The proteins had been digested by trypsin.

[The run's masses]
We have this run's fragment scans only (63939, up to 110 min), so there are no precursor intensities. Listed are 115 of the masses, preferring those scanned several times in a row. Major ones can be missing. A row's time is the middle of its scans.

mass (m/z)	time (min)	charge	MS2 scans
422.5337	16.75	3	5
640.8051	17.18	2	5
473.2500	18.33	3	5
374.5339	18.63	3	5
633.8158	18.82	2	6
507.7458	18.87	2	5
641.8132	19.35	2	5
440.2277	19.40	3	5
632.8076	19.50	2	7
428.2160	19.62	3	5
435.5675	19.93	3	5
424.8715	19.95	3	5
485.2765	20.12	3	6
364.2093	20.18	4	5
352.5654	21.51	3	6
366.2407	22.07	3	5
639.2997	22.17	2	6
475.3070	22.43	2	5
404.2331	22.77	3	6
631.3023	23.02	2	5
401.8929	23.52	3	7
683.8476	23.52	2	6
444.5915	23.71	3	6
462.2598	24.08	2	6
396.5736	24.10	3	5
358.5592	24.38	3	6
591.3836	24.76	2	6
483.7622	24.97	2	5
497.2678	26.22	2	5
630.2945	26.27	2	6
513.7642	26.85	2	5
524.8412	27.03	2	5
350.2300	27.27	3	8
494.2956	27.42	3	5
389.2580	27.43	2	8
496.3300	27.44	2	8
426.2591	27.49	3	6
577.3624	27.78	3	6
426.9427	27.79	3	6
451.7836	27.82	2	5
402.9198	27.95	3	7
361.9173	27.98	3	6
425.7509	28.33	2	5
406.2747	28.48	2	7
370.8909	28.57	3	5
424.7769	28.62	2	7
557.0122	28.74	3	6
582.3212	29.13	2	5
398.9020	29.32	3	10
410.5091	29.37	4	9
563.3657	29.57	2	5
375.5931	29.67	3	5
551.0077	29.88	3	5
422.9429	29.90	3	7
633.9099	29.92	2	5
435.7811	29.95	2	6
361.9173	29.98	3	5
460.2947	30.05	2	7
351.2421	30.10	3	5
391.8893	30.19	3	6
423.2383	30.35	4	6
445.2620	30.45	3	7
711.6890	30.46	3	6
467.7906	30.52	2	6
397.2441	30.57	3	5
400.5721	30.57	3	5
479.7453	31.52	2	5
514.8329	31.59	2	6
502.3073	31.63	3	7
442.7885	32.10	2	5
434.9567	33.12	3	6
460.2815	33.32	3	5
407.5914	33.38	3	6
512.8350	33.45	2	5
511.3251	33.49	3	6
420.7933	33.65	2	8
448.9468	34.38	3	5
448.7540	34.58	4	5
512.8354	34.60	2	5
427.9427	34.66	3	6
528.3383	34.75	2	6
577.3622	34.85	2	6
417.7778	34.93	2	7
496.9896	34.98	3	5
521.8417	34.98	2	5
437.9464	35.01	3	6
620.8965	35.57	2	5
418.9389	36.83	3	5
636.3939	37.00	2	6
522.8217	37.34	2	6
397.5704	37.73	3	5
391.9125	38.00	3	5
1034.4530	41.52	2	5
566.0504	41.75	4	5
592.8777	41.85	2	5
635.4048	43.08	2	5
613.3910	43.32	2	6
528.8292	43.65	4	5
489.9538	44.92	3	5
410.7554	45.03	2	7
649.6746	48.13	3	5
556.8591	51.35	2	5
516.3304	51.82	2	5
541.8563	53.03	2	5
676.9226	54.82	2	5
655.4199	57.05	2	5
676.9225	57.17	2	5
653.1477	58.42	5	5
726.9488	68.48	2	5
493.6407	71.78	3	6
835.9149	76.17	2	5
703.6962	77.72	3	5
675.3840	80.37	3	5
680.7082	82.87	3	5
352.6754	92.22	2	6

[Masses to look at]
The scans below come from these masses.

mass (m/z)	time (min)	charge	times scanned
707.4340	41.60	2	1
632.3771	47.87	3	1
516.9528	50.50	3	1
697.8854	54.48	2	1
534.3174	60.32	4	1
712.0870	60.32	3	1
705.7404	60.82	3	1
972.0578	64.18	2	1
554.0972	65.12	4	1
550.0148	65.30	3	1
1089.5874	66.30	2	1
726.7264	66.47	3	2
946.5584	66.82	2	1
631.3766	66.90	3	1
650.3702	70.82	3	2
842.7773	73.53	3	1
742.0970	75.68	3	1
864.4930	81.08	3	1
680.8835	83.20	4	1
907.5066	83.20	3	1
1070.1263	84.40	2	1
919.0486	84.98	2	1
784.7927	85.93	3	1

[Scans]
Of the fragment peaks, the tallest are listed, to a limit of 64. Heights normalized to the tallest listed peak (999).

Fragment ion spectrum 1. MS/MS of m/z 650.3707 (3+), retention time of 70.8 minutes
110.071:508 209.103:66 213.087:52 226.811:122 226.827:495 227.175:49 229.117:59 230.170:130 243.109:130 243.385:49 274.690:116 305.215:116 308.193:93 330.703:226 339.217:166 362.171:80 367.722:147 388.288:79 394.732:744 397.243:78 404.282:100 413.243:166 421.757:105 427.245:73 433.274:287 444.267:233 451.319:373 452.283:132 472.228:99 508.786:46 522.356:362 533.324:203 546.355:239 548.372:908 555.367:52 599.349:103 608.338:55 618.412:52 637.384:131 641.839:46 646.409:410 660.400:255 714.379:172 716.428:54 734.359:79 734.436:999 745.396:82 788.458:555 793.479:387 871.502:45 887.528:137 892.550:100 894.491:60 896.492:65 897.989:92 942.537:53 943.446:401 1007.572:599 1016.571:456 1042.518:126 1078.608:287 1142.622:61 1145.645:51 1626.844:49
Ion assignments: 451.319 -> y(1); 522.356 -> y(2); 637.384 -> y(3); 734.436 -> y(4); 367.722 -> y(4) 2+; 871.502 -> y(5); 942.537 -> y(6); 404.282 -> b(1); 533.324 -> b(2); 646.409 -> b(3); 793.479 -> b(4); 892.550 -> b(5); 1007.572 -> b(6); 1078.608 -> b(7); 608.338 -> b(8) 2+; 714.379 -> b(10) 2+; 716.428 -> y(4)-H2O; 427.245 -> y(5)-H2O 2+; 618.412 -> a(3); 362.171 -> int FVD; 110.071 -> imm(H); 305.215 -> intact tag
Top candidate: (tmtpro)-VELFVDAHPDAK(tmtpro)
Probability: 99%

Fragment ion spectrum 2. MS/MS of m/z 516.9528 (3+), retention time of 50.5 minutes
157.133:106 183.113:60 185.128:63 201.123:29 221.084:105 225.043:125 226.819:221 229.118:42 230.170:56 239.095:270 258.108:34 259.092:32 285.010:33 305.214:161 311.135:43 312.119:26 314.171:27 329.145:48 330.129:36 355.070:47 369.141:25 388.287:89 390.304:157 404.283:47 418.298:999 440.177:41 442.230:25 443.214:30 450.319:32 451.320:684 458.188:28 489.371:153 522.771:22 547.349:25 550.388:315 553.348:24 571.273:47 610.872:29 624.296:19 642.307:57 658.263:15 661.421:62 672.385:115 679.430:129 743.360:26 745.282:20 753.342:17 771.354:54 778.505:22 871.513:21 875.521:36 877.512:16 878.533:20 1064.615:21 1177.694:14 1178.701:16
Ion assignments: 451.320 -> y(1); 550.388 -> y(2); 679.430 -> y(3); 778.505 -> y(4); 185.128 -> b(2); 314.171 -> b(3); 443.214 -> b(4); 571.273 -> b(6); 642.307 -> b(7); 771.354 -> b(8); 661.421 -> y(3)-H2O; 624.296 -> b(7)-H2O; 753.342 -> b(8)-H2O; 157.133 -> a(2); 743.360 -> a(8); 258.108 -> int EAG; 312.119 -> int EEA-H2O; 329.145 -> int EAGA; 330.129 -> int EEA; 305.214 -> intact tag
Top candidate: ALEEAGAEVEVK(tmtpro)
Probability: 99%

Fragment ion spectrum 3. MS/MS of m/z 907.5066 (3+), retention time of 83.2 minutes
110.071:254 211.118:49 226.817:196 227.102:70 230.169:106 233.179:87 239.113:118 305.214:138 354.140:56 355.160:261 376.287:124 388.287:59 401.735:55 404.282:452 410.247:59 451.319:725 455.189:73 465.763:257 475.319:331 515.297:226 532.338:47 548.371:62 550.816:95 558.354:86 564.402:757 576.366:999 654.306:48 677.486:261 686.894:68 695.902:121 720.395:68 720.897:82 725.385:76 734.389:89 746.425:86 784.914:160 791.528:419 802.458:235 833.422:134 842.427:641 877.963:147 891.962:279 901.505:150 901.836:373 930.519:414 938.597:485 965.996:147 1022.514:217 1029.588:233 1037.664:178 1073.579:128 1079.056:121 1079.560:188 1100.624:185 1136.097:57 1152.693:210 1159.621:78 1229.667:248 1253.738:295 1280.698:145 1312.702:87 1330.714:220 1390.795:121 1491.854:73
Ion assignments: 451.319 -> y(1); 564.402 -> y(2); 677.486 -> y(3); 791.528 -> y(4); 938.597 -> y(5); 1037.664 -> y(6); 1152.693 -> y(7); 1253.738 -> y(8); 1390.795 -> y(9); 695.902 -> y(9) 2+; 1491.854 -> y(10); 746.425 -> y(10) 2+; 404.282 -> b(1); 475.319 -> b(2); 576.366 -> b(3); 802.458 -> b(5); 930.519 -> b(6); 1029.588 -> b(7); 1100.624 -> b(8); 1229.667 -> b(9); 1330.714 -> b(10); 734.389 -> b(11) 2+; 784.914 -> b(12) 2+; 842.427 -> b(13) 2+; 891.962 -> b(14) 2+; 1022.514 -> b(16) 2+; 1079.056 -> b(17) 2+; 686.894 -> y(9)-H2O 2+; 558.354 -> b(3)-H2O; 1312.702 -> b(10)-H2O; 725.385 -> b(11)-H2O 2+; 833.422 -> b(13)-H2O 2+; 376.287 -> a(1); 548.371 -> a(3); 901.505 -> precursor-H2O 3+; 901.836 -> precursor-NH3 3+; 211.118 -> int TH-CO; 227.102 -> int PE; 239.113 -> int TH; 354.140 -> int HTD; 355.160 -> int PEQ; 455.189 -> int THTD; 654.306 -> int PEQVAE; 110.071 -> imm(H); 305.214 -> intact tag; 1079.560 -> b(17) 2+ isotope
Top candidate: (tmtpro)-VATPEQVAETHTDVFNILK(tmtpro)
Probability: 99%

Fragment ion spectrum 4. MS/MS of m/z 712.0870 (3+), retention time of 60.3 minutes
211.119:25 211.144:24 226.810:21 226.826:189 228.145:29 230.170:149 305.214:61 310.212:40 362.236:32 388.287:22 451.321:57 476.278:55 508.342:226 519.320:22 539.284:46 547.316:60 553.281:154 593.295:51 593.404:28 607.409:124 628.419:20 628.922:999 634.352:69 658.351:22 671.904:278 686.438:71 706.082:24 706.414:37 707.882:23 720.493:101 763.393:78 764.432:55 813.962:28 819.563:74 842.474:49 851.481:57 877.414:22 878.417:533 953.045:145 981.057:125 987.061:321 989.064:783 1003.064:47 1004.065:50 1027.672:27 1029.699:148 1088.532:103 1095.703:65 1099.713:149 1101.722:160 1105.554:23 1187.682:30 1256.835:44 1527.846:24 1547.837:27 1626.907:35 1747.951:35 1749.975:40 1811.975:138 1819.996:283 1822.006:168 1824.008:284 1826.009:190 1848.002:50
Ion assignments: 451.321 -> y(1); 508.342 -> y(2); 607.409 -> y(3); 720.493 -> y(4); 819.563 -> y(5); 1029.699 -> y(7); 593.404 -> y(8) 2+; 1256.835 -> y(9); 628.922 -> y(9) 2+; 686.438 -> y(10) 2+; 362.236 -> b(1); 476.278 -> b(2); 547.316 -> b(3); 634.352 -> b(4); 763.393 -> b(5); 878.417 -> b(6); 1105.554 -> b(8); 553.281 -> b(8) 2+; 658.351 -> b(10) 2+; 707.882 -> b(11) 2+; 1527.846 -> b(12); 764.432 -> b(12) 2+; 1626.907 -> b(13); 813.962 -> b(13) 2+; 842.474 -> b(14) 2+; 1088.532 -> b(8)-NH3; 593.295 -> b(9)-NH3 2+; 519.320 -> a(3); 706.082 -> precursor-H2O 3+; 706.414 -> precursor-NH3 3+; 211.144 -> int PI; 228.145 -> int AR; 310.212 -> int PIV; 305.214 -> intact tag
Top candidate: (tmtpro)-GNASEDARPIVLVGK(tmtpro)
Probability: 99%

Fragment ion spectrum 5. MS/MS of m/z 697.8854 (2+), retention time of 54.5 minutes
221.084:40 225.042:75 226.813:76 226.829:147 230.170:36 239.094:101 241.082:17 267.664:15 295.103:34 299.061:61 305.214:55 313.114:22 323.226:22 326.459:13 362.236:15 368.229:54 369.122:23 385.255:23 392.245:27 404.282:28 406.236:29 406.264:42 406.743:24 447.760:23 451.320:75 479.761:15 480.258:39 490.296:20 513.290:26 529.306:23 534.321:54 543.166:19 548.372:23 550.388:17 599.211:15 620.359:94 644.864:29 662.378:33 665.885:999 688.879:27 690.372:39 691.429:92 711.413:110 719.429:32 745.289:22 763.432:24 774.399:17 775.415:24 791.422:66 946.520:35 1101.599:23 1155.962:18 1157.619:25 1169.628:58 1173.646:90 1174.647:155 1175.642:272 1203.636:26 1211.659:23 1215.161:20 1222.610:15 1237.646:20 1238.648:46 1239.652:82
Ion assignments: 385.255 -> y(3); 529.306 -> y(5); 775.415 -> y(7); 392.245 -> b(1); 620.359 -> b(3); 719.429 -> b(4); 368.229 -> y(3)-NH3; 711.413 -> y(7)-CH4SO; 946.520 -> b(7)-CH4SO; 691.429 -> a(4); 665.885 -> precursor-CH4SO 2+; 688.879 -> precursor-H2O 2+; 305.214 -> intact tag
Top candidate: (tmtpro)-SLDVM(ox)GSPIR
Probability: 90%

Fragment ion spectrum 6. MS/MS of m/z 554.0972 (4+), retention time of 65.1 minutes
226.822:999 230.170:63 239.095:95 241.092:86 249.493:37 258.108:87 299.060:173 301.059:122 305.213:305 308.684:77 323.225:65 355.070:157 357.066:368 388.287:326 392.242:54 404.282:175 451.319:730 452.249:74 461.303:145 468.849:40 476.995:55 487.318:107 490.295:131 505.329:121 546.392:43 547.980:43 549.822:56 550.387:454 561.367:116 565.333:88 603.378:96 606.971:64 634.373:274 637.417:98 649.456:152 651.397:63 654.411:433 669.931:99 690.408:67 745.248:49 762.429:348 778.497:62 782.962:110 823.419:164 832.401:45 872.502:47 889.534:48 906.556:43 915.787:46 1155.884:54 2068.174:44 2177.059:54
Ion assignments: 451.319 -> y(1); 550.387 -> y(2); 649.456 -> y(3); 778.497 -> y(4); 906.556 -> y(5); 669.931 -> y(6) 2+; 404.282 -> b(1); 505.329 -> b(2); 634.373 -> b(3); 762.429 -> b(4); 654.411 -> b(6) 2+; 782.962 -> b(8) 2+; 889.534 -> y(5)-NH3; 487.318 -> b(2)-H2O; 258.108 -> int EQ; 546.392 -> int LK(tmtpro); 561.367 -> int K(tmtpro)Q; 690.408 -> int K(tmtpro)QE; 305.213 -> intact tag
Top candidate: (tmtpro)-VTEQLK(tmtpro)QEVVK(tmtpro)
Probability: 99%

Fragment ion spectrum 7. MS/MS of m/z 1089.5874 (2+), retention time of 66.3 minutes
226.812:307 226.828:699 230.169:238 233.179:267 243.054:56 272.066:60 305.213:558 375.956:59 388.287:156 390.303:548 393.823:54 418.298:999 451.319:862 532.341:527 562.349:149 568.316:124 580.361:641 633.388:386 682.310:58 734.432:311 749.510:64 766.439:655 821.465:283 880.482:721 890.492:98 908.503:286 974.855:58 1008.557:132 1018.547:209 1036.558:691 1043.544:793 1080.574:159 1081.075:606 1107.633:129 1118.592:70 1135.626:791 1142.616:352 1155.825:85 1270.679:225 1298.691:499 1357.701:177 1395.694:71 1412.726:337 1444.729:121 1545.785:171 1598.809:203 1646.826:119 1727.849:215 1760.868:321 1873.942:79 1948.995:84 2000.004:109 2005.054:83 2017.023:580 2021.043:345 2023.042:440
Ion assignments: 451.319 -> y(1); 580.361 -> y(2); 766.439 -> y(3); 880.482 -> y(4); 1043.544 -> y(5); 1142.616 -> y(6); 1270.679 -> y(7); 1357.701 -> y(8); 1444.729 -> y(9); 1545.785 -> y(10); 1646.826 -> y(11); 1760.868 -> y(12); 418.298 -> b(1); 532.341 -> b(2); 633.388 -> b(3); 734.432 -> b(4); 821.465 -> b(5); 908.503 -> b(6); 1036.558 -> b(7); 1135.626 -> b(8); 1298.691 -> b(9); 1412.726 -> b(10); 1598.809 -> b(11); 1727.849 -> b(12); 562.349 -> y(2)-H2O; 890.492 -> b(6)-H2O; 1018.547 -> b(7)-H2O; 1118.592 -> b(8)-NH3; 1395.694 -> b(10)-NH3; 390.303 -> a(1); 1008.557 -> a(7); 1107.633 -> a(8); 1080.574 -> precursor-H2O 2+; 1081.075 -> precursor-NH3 2+; 305.213 -> intact tag
Top candidate: (tmtpro)-INTTSSQVYNWEK(tmtpro)
Probability: 99%

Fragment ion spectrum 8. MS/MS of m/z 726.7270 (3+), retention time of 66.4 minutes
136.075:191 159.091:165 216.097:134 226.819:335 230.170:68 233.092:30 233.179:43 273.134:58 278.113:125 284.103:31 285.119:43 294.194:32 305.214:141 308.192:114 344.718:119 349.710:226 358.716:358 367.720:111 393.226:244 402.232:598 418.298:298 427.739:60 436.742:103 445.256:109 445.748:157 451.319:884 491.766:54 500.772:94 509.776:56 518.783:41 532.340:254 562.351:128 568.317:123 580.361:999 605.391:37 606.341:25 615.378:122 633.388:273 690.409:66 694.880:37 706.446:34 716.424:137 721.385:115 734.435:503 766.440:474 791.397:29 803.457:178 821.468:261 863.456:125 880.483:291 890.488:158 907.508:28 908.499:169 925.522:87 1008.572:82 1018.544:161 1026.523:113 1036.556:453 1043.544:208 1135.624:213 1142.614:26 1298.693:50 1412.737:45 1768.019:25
The same neutral mass as scan 7, at another charge and at about the same time. The peaks in common include that scan's b(9), b(10), y(1), y(2), y(3), y(4), y(5) and y(6).
Ion assignments: 451.319 -> y(1); 580.361 -> y(2); 766.440 -> y(3); 880.483 -> y(4); 1043.544 -> y(5); 1142.614 -> y(6); 418.298 -> b(1); 532.340 -> b(2); 633.388 -> b(3); 734.435 -> b(4); 821.468 -> b(5); 908.499 -> b(6); 1036.556 -> b(7); 1135.624 -> b(8); 1298.693 -> b(9); 1412.737 -> b(10); 562.351 -> y(2)-H2O; 863.456 -> y(4)-NH3; 1026.523 -> y(5)-NH3; 615.378 -> b(3)-H2O; 716.424 -> b(4)-H2O; 803.457 -> b(5)-H2O; 890.488 -> b(6)-H2O; 1018.544 -> b(7)-H2O; 605.391 -> a(3); 216.097 -> int NT; 278.113 -> int YN; 136.075 -> imm(Y); 159.091 -> imm(W); 305.214 -> intact tag
Top candidate: (tmtpro)-INTTSSQVYNWEK(tmtpro)
Probability: 99%

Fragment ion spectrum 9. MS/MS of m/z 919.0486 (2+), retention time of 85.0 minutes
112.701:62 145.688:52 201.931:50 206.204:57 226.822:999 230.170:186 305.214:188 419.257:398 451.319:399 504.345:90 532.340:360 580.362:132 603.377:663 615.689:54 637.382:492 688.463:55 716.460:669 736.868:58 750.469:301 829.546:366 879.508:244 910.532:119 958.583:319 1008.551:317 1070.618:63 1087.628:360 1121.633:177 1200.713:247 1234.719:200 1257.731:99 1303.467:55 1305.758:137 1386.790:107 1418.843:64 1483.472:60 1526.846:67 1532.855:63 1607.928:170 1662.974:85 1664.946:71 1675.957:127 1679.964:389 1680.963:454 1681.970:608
Ion assignments: 451.319 -> y(1); 580.362 -> y(2); 637.382 -> y(3); 750.469 -> y(4); 879.508 -> y(5); 1008.551 -> y(6); 1121.633 -> y(7); 1234.719 -> y(8); 1305.758 -> y(9); 1418.843 -> y(10); 419.257 -> b(1); 532.340 -> b(2); 603.377 -> b(3); 716.460 -> b(4); 829.546 -> b(5); 958.583 -> b(6); 1087.628 -> b(7); 1200.713 -> b(8); 1257.731 -> b(9); 504.345 -> a(2); 688.463 -> a(4); 910.532 -> precursor-NH3 2+; 305.214 -> intact tag
Top candidate: (tmtpro)-NLALLEELGEK(tmtpro)
Probability: 99%

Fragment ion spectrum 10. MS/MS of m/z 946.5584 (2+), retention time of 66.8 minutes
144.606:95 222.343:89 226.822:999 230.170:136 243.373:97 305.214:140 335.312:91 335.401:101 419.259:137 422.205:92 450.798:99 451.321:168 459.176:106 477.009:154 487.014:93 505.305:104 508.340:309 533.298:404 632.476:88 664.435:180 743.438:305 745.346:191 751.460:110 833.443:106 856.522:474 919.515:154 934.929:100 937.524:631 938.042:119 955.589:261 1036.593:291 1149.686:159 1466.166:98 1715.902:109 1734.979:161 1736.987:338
Ion assignments: 451.321 -> y(1); 508.340 -> y(2); 664.435 -> y(4); 751.460 -> y(5); 937.524 -> y(7); 1036.593 -> y(8); 1149.686 -> y(9); 419.259 -> b(1); 533.298 -> b(2); 743.438 -> b(4); 856.522 -> b(5); 955.589 -> b(6); 919.515 -> y(7)-H2O; 505.305 -> a(2); 938.042 -> precursor-NH3 2+; 305.214 -> intact tag
Top candidate: (tmtpro)-NNPLLVGESGVGK(tmtpro)
Probability: 99%

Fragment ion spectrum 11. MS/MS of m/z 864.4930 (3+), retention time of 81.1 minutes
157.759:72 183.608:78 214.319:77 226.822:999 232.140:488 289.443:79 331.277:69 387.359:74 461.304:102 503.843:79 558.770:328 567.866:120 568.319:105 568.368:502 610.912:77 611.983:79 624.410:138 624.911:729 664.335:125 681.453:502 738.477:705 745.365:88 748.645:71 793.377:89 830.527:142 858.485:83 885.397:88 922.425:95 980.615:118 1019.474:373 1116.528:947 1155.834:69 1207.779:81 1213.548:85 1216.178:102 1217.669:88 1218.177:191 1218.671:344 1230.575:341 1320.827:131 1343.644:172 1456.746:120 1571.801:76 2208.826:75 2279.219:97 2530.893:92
Ion assignments: 232.140 -> y(2); 664.335 -> y(6); 793.377 -> y(7); 922.425 -> y(8); 1019.474 -> y(9); 1116.528 -> y(10); 558.770 -> y(10) 2+; 1230.575 -> y(11); 1343.644 -> y(12); 1456.746 -> y(13); 461.304 -> b(2); 503.843 -> b(4) 2+; 568.368 -> b(5) 2+; 624.911 -> b(6) 2+; 681.453 -> b(7) 2+; 738.477 -> b(8) 2+; 1213.548 -> y(11)-NH3; 858.485 -> precursor-H2O 3+
Top candidate: (tmtpro)-GVK(tmtpro)LELINPPEEAFVDGR
Probability: 99%

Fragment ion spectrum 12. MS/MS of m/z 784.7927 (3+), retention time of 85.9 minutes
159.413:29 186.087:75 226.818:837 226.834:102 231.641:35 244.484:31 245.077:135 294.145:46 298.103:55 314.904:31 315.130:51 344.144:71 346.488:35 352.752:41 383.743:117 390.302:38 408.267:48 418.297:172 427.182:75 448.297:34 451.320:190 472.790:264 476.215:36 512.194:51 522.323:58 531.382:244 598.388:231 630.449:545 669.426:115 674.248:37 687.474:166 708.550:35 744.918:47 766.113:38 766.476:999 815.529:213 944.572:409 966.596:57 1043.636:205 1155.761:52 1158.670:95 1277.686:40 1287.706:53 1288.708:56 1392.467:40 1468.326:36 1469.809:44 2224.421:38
Ion assignments: 451.320 -> y(1); 598.388 -> y(2); 669.426 -> y(3); 766.476 -> y(4); 383.743 -> y(4) 2+; 966.596 -> y(6); 418.297 -> b(1); 531.382 -> b(2); 630.449 -> b(3); 687.474 -> b(4); 815.529 -> b(5); 944.572 -> b(6); 1043.636 -> b(7); 1158.670 -> b(8); 1287.706 -> b(9); 1469.809 -> b(11)-H2O; 390.302 -> a(1); 186.087 -> int GQ; 245.077 -> int DE; 315.130 -> int GQE; 344.144 -> int EVD; 1288.708 -> b(9) isotope
Top candidate: (tmtpro)-ILVGQEVDEVTVPAFK(tmtpro)
Probability: 99%

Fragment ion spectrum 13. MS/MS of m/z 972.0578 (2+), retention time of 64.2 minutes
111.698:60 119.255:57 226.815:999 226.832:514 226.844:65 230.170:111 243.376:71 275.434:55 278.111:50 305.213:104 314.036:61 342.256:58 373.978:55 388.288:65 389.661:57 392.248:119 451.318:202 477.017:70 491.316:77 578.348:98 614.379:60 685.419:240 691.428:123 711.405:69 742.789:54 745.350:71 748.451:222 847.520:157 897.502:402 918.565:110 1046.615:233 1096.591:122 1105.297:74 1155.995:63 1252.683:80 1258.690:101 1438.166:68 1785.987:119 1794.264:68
Ion assignments: 451.318 -> y(1); 614.379 -> y(2); 685.419 -> y(3); 897.502 -> y(5); 1096.591 -> y(7); 1252.683 -> y(9); 392.248 -> b(1); 491.316 -> b(2); 578.348 -> b(3); 691.428 -> b(4); 748.451 -> b(5); 847.520 -> b(6); 918.565 -> b(7); 1046.615 -> b(8); 1258.690 -> b(10); 305.213 -> intact tag
Top candidate: (tmtpro)-SVSLGVAQPDAYK(tmtpro)
Probability: 99%

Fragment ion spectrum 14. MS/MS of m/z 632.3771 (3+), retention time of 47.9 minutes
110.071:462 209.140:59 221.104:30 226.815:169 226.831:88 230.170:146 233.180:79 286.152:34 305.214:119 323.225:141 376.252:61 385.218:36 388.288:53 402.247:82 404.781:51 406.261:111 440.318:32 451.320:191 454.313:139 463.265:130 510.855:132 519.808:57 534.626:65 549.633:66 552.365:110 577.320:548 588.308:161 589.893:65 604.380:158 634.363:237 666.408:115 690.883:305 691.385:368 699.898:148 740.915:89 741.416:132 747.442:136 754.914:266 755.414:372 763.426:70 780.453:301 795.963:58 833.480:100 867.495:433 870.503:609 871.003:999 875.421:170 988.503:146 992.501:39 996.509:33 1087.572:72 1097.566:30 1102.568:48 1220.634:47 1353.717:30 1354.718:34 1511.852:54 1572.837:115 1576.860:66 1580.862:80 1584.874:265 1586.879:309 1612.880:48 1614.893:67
Ion assignments: 402.247 -> y(3); 588.308 -> y(5); 875.421 -> y(8); 988.503 -> y(9); 1087.572 -> y(10); 376.252 -> b(1); 404.781 -> b(2) 2+; 454.313 -> b(3) 2+; 510.855 -> b(4) 2+; 589.893 -> b(6) 2+; 747.442 -> b(9) 2+; 286.152 -> y(2)-NH3; 385.218 -> y(3)-NH3; 305.214 -> intact tag
Top candidate: (tmtpro)-AK(tmtpro)VISAEGEVQR
Probability: 90%

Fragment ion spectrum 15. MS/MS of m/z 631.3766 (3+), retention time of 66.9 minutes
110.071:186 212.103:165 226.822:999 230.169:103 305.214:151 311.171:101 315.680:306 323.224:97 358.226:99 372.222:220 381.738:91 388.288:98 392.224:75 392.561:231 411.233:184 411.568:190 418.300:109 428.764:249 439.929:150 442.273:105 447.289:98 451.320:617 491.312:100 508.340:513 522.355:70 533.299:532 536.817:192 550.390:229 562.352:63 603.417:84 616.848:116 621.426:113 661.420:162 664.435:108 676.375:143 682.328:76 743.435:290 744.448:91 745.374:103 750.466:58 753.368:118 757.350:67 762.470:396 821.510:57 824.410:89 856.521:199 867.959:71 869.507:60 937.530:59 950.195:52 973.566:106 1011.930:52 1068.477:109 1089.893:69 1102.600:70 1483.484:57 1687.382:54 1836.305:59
The same neutral mass as scan 10, in a different charge state and at about the same time. Shared peaks include scan 10's b(2), b(4), b(5), y(1), y(2), y(4) and y(7).
Ion assignments: 451.320 -> y(1); 508.340 -> y(2); 664.435 -> y(4); 937.530 -> y(7); 533.299 -> b(2); 743.435 -> b(4); 856.521 -> b(5); 491.312 -> y(2)-NH3; 305.214 -> intact tag
Top candidate: (tmtpro)-NNPLLVGESGVGK(tmtpro)
Probability: 99%

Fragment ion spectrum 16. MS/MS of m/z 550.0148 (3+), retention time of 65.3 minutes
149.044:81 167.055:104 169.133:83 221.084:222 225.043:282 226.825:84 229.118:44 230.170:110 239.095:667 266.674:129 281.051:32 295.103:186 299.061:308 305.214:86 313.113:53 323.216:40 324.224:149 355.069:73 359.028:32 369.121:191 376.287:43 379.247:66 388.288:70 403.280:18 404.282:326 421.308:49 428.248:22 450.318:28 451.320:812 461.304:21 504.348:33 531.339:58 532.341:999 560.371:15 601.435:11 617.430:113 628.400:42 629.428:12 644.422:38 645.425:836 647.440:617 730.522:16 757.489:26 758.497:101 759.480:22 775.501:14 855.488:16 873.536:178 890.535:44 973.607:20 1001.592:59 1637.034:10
Ion assignments: 451.320 -> y(1); 647.440 -> y(3); 324.224 -> y(3) 2+; 775.501 -> y(4); 404.282 -> b(1); 532.341 -> b(2); 645.425 -> b(3); 873.536 -> b(5); 1001.592 -> b(6); 629.428 -> y(3)-H2O; 757.489 -> y(4)-H2O; 628.400 -> b(3)-NH3; 376.287 -> a(1); 504.348 -> a(2); 617.430 -> a(3); 229.118 -> int ID; 305.214 -> intact tag
Top candidate: (tmtpro)-VQIIDQPVK(tmtpro)
Probability: 99%

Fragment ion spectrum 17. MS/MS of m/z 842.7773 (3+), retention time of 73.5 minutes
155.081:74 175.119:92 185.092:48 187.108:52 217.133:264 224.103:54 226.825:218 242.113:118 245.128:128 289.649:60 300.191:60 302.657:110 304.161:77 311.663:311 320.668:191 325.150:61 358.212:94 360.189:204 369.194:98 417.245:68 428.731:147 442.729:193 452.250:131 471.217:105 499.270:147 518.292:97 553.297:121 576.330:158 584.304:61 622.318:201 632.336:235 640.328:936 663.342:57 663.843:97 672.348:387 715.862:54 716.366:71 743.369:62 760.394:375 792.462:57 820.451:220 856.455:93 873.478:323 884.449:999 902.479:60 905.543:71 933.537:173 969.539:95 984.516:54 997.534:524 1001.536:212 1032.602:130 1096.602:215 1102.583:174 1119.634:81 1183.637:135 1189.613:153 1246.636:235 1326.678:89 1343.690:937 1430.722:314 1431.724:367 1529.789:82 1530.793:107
Ion assignments: 175.119 -> y(1); 304.161 -> y(2); 417.245 -> y(3); 518.292 -> y(4); 632.336 -> y(5); 760.394 -> y(6); 873.478 -> y(7); 1001.536 -> y(8); 1102.583 -> y(9); 1189.613 -> y(10); 1246.636 -> y(11); 1343.690 -> y(12); 672.348 -> y(12) 2+; 1430.722 -> y(13); 715.862 -> y(13) 2+; 1529.789 -> y(14); 452.250 -> b(1); 553.297 -> b(2); 640.328 -> b(3); 884.449 -> b(5); 997.534 -> b(6); 1096.602 -> b(7); 1183.637 -> b(8); 743.369 -> y(6)-NH3; 856.455 -> y(7)-NH3; 428.731 -> y(7)-NH3 2+; 984.516 -> y(8)-NH3; 663.342 -> y(12)-H2O 2+; 576.330 -> b(3)-CH4SO; 622.318 -> b(3)-H2O; 820.451 -> b(5)-CH4SO; 933.537 -> b(6)-CH4SO; 1032.602 -> b(7)-CH4SO; 1119.634 -> b(8)-CH4SO; 969.539 -> a(6); 155.081 -> int PG; 185.092 -> int SP; 187.108 -> int VS; 217.133 -> int PF-CO; 224.103 -> int SPG-H2O; 242.113 -> int SPG; 245.128 -> int PF; 300.191 -> int LVS; 358.212 -> int PFL; 471.217 -> int PGSTQ; 584.304 -> int PGSTQI; 716.366 -> y(13) 2+ isotope; 1431.724 -> y(13) isotope; 1530.793 -> y(14) isotope
Top candidate: (tmtpro)-M(ox)TSPFLVSPGSTQIQNTIER
Probability: 99%

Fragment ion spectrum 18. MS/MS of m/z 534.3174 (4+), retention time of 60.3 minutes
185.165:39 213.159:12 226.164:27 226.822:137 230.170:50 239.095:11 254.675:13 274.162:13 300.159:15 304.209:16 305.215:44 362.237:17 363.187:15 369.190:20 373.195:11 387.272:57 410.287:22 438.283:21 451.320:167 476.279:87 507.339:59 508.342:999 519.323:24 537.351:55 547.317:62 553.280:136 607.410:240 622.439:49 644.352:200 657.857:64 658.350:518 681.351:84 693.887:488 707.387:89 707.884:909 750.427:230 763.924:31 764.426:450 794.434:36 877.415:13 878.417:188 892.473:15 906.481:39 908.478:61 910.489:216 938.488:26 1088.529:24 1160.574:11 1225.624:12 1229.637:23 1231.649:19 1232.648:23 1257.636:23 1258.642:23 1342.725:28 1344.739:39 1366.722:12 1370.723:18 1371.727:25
Same neutral mass as scan 4, in a different charge state and at about the same time. Shared peaks include that scan's b(6), b(8) 2+, b(10) 2+, b(11) 2+, b(12) 2+, y(1), y(2) and y(3).
Ion assignments: 451.320 -> y(1); 226.164 -> y(1) 2+; 508.342 -> y(2); 254.675 -> y(2) 2+; 607.410 -> y(3); 304.209 -> y(3) 2+; 410.287 -> y(5) 2+; 362.237 -> b(1); 476.279 -> b(2); 547.317 -> b(3); 878.417 -> b(6); 553.280 -> b(8) 2+; 658.350 -> b(10) 2+; 707.884 -> b(11) 2+; 764.426 -> b(12) 2+; 1088.529 -> b(8)-NH3; 519.323 -> a(3); 185.165 -> int IV-CO; 213.159 -> int IV; 438.283 -> int ARPI; 305.215 -> intact tag
Top candidate: (tmtpro)-GNASEDARPIVLVGK(tmtpro)
Probability: 99%

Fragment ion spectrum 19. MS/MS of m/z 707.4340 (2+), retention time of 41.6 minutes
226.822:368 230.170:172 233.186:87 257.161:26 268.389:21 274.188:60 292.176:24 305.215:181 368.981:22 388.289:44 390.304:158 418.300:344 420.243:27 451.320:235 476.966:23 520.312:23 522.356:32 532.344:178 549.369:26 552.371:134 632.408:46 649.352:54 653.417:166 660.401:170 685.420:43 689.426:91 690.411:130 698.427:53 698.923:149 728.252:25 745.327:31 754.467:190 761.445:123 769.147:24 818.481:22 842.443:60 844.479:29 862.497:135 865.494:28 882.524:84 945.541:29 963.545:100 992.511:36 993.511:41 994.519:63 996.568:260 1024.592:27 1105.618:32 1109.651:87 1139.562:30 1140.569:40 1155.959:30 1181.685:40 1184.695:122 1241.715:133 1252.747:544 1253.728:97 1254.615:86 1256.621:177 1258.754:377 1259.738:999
Ion assignments: 451.320 -> y(1); 552.371 -> y(2); 653.417 -> y(3); 754.467 -> y(4); 882.524 -> y(5); 996.568 -> y(6); 418.300 -> b(1); 532.344 -> b(2); 660.401 -> b(3); 761.445 -> b(4); 862.497 -> b(5); 963.545 -> b(6); 865.494 -> y(5)-NH3; 844.479 -> b(5)-H2O; 945.541 -> b(6)-H2O; 390.304 -> a(1); 632.408 -> a(3); 698.427 -> precursor-H2O 2+; 698.923 -> precursor-NH3 2+; 305.215 -> intact tag
Top candidate: (tmtpro)-INQTTTK(tmtpro)
Probability: 99%

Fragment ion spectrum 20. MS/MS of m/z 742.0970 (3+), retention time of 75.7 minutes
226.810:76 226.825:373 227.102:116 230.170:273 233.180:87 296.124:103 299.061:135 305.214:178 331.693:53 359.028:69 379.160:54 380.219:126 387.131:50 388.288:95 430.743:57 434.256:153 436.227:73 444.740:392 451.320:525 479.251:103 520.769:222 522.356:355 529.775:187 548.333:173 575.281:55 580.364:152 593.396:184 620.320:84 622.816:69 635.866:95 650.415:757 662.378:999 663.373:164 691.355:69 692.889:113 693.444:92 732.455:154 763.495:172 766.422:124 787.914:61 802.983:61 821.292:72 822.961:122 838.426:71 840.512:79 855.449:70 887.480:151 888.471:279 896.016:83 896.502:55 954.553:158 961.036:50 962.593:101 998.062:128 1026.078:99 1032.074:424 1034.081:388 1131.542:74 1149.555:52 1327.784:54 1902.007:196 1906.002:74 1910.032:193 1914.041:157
Ion assignments: 451.320 -> y(1); 580.364 -> y(2); 693.444 -> y(3); 840.512 -> y(4); 954.553 -> y(5); 802.983 -> y(8) 2+; 896.016 -> y(10) 2+; 434.256 -> b(1); 620.320 -> b(3); 691.355 -> b(4); 838.426 -> b(5); 635.866 -> b(6) 2+; 692.889 -> b(7) 2+; 766.422 -> b(8) 2+; 822.961 -> b(9) 2+; 887.480 -> b(10) 2+; 305.214 -> intact tag
Top candidate: (tmtpro)-EGEAFK(tmtpro)NFLEK(tmtpro)
Probability: 99%

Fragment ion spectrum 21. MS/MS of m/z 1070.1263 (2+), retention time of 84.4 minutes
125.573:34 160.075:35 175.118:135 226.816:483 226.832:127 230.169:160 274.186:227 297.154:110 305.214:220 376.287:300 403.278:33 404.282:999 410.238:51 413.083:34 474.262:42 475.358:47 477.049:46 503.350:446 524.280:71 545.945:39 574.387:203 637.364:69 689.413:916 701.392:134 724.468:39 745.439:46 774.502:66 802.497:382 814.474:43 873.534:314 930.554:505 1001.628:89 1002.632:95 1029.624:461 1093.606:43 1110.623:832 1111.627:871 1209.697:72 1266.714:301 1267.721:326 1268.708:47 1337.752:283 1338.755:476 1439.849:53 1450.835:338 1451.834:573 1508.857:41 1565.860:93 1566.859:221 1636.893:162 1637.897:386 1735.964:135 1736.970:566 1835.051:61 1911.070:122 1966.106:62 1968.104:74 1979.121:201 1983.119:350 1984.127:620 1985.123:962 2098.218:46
Ion assignments: 175.118 -> y(1); 274.186 -> y(2); 474.262 -> y(4); 701.392 -> y(6); 814.474 -> y(7); 1110.623 -> y(10); 1209.697 -> y(11); 1266.714 -> y(12); 1337.752 -> y(13); 1450.835 -> y(14); 1565.860 -> y(15); 1636.893 -> y(16); 1735.964 -> y(17); 404.282 -> b(1); 503.350 -> b(2); 574.387 -> b(3); 689.413 -> b(4); 802.497 -> b(5); 873.534 -> b(6); 930.554 -> b(7); 1029.624 -> b(8); 1093.606 -> y(10)-NH3; 376.287 -> a(1); 475.358 -> a(2); 774.502 -> a(5); 1001.628 -> a(8); 297.154 -> int PAQ; 410.238 -> int PAQI; 524.280 -> int PAQIN; 637.364 -> int PAQINI; 305.214 -> intact tag; 1002.632 -> a(8) isotope; 1111.627 -> y(10) isotope; 1267.721 -> y(12) isotope; 1451.834 -> y(14) isotope
Top candidate: (tmtpro)-VVADIAGVPAQINIAEVR
Probability: 99%

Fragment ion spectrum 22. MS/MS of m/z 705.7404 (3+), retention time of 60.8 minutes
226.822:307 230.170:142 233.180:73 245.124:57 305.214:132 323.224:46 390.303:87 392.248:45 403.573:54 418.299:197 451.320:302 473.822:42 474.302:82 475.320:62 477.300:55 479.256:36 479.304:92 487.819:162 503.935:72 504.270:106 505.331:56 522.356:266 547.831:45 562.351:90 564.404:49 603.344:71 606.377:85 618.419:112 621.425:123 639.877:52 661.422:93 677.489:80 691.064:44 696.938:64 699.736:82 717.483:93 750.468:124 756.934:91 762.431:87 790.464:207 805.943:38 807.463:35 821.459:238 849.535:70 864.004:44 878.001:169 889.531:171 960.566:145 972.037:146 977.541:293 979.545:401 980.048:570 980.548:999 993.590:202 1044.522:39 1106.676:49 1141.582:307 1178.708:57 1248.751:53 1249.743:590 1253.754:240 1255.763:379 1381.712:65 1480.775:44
Ion assignments: 474.302 -> y(4); 603.344 -> y(5); 479.256 -> y(9) 2+; 1044.522 -> y(10); 1141.582 -> y(11); 805.943 -> y(15) 2+; 392.248 -> b(1); 505.331 -> b(2); 618.419 -> b(3); 717.483 -> b(4); 487.819 -> b(6) 2+; 1255.763 -> b(9); 756.934 -> b(12) 2+; 821.459 -> b(13) 2+; 878.001 -> b(14) 2+; 245.124 -> y(2)-NH3; 1381.712 -> y(13)-NH3; 1480.775 -> y(14)-NH3; 479.304 -> b(6)-NH3 2+; 699.736 -> precursor-H2O 3+; 305.214 -> intact tag
Top candidate: (tmtpro)-SILVTRPSPAGEELVSR
Probability: 99%
Probably mixed in: (tmtpro)-LGSVEVAK(tmtpro) (2+), giving 451.320 -> y(1); 475.320 -> b(2); 522.356 -> y(2); 562.351 -> b(3); 621.425 -> y(3); 661.422 -> b(4); 750.468 -> y(4); 790.464 -> b(5); 849.535 -> y(5); 889.531 -> b(6); 960.566 -> b(7); 993.590 -> y(7)

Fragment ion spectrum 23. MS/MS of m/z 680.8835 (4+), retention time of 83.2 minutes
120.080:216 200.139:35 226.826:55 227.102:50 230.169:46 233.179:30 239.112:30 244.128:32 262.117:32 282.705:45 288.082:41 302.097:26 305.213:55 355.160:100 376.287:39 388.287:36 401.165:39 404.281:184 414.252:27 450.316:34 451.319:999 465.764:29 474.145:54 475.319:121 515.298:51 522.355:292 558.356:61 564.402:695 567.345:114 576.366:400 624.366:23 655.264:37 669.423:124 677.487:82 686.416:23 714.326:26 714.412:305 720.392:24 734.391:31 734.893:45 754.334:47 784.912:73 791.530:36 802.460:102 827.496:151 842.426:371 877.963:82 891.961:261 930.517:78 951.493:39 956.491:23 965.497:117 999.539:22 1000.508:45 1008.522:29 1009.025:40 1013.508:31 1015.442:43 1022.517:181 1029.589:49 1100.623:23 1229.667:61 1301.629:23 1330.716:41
Same neutral mass as scan 3, at another charge and at about the same time. The peaks in common include scan 3's b(12) 2+, b(13) 2+, b(14) 2+, b(16) 2+, y(1), y(2), y(3) and y(4).
Ion assignments: 451.319 -> y(1); 564.402 -> y(2); 282.705 -> y(2) 2+; 677.487 -> y(3); 791.530 -> y(4); 404.281 -> b(1); 475.319 -> b(2); 576.366 -> b(3); 802.460 -> b(5); 930.517 -> b(6); 1029.589 -> b(7); 1100.623 -> b(8); 1229.667 -> b(9); 1330.716 -> b(10); 734.391 -> b(11) 2+; 784.912 -> b(12) 2+; 842.426 -> b(13) 2+; 891.961 -> b(14) 2+; 965.497 -> b(15) 2+; 1022.517 -> b(16) 2+; 558.356 -> b(3)-H2O; 956.491 -> b(15)-H2O 2+; 1013.508 -> b(16)-H2O 2+; 376.287 -> a(1); 227.102 -> int PE; 239.112 -> int TH; 262.117 -> int FN; 355.160 -> int PEQ; 120.080 -> imm(F); 305.213 -> intact tag; 734.893 -> b(11) 2+ isotope
Top candidate: (tmtpro)-VATPEQVAETHTDVFNILK(tmtpro)
Probability: 99%
Probably mixed in: (tmtpro)-VYFIGDDADAFAK(tmtpro) (3+), giving 522.355 -> y(2); 567.345 -> b(2); 669.423 -> y(3); 714.412 -> b(3); 827.496 -> b(4); 999.539 -> b(6)

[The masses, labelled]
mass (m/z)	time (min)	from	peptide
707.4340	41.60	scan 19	(tmtpro)-INQTTTK(tmtpro)
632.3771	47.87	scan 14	(tmtpro)-AK(tmtpro)VISAEGEVQR
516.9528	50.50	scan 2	ALEEAGAEVEVK(tmtpro)
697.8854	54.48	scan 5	(tmtpro)-SLDVM(ox)GSPIR
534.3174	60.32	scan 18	(tmtpro)-GNASEDARPIVLVGK(tmtpro)
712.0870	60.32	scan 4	(tmtpro)-GNASEDARPIVLVGK(tmtpro)
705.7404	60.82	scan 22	(tmtpro)-SILVTRPSPAGEELVSR
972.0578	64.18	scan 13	(tmtpro)-SVSLGVAQPDAYK(tmtpro)
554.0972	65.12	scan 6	(tmtpro)-VTEQLK(tmtpro)QEVVK(tmtpro)
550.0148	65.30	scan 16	(tmtpro)-VQIIDQPVK(tmtpro)
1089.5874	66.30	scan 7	(tmtpro)-INTTSSQVYNWEK(tmtpro)
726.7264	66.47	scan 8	(tmtpro)-INTTSSQVYNWEK(tmtpro)
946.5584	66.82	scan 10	(tmtpro)-NNPLLVGESGVGK(tmtpro)
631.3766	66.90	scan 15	(tmtpro)-NNPLLVGESGVGK(tmtpro)
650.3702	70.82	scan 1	(tmtpro)-VELFVDAHPDAK(tmtpro)
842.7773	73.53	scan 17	(tmtpro)-M(ox)TSPFLVSPGSTQIQNTIER
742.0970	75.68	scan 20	(tmtpro)-EGEAFK(tmtpro)NFLEK(tmtpro)
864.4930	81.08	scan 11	(tmtpro)-GVK(tmtpro)LELINPPEEAFVDGR
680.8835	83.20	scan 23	(tmtpro)-VATPEQVAETHTDVFNILK(tmtpro)
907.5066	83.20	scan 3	(tmtpro)-VATPEQVAETHTDVFNILK(tmtpro)
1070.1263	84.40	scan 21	(tmtpro)-VVADIAGVPAQINIAEVR
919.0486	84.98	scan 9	(tmtpro)-NLALLEELGEK(tmtpro)
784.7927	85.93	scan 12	(tmtpro)-ILVGQEVDEVTVPAFK(tmtpro)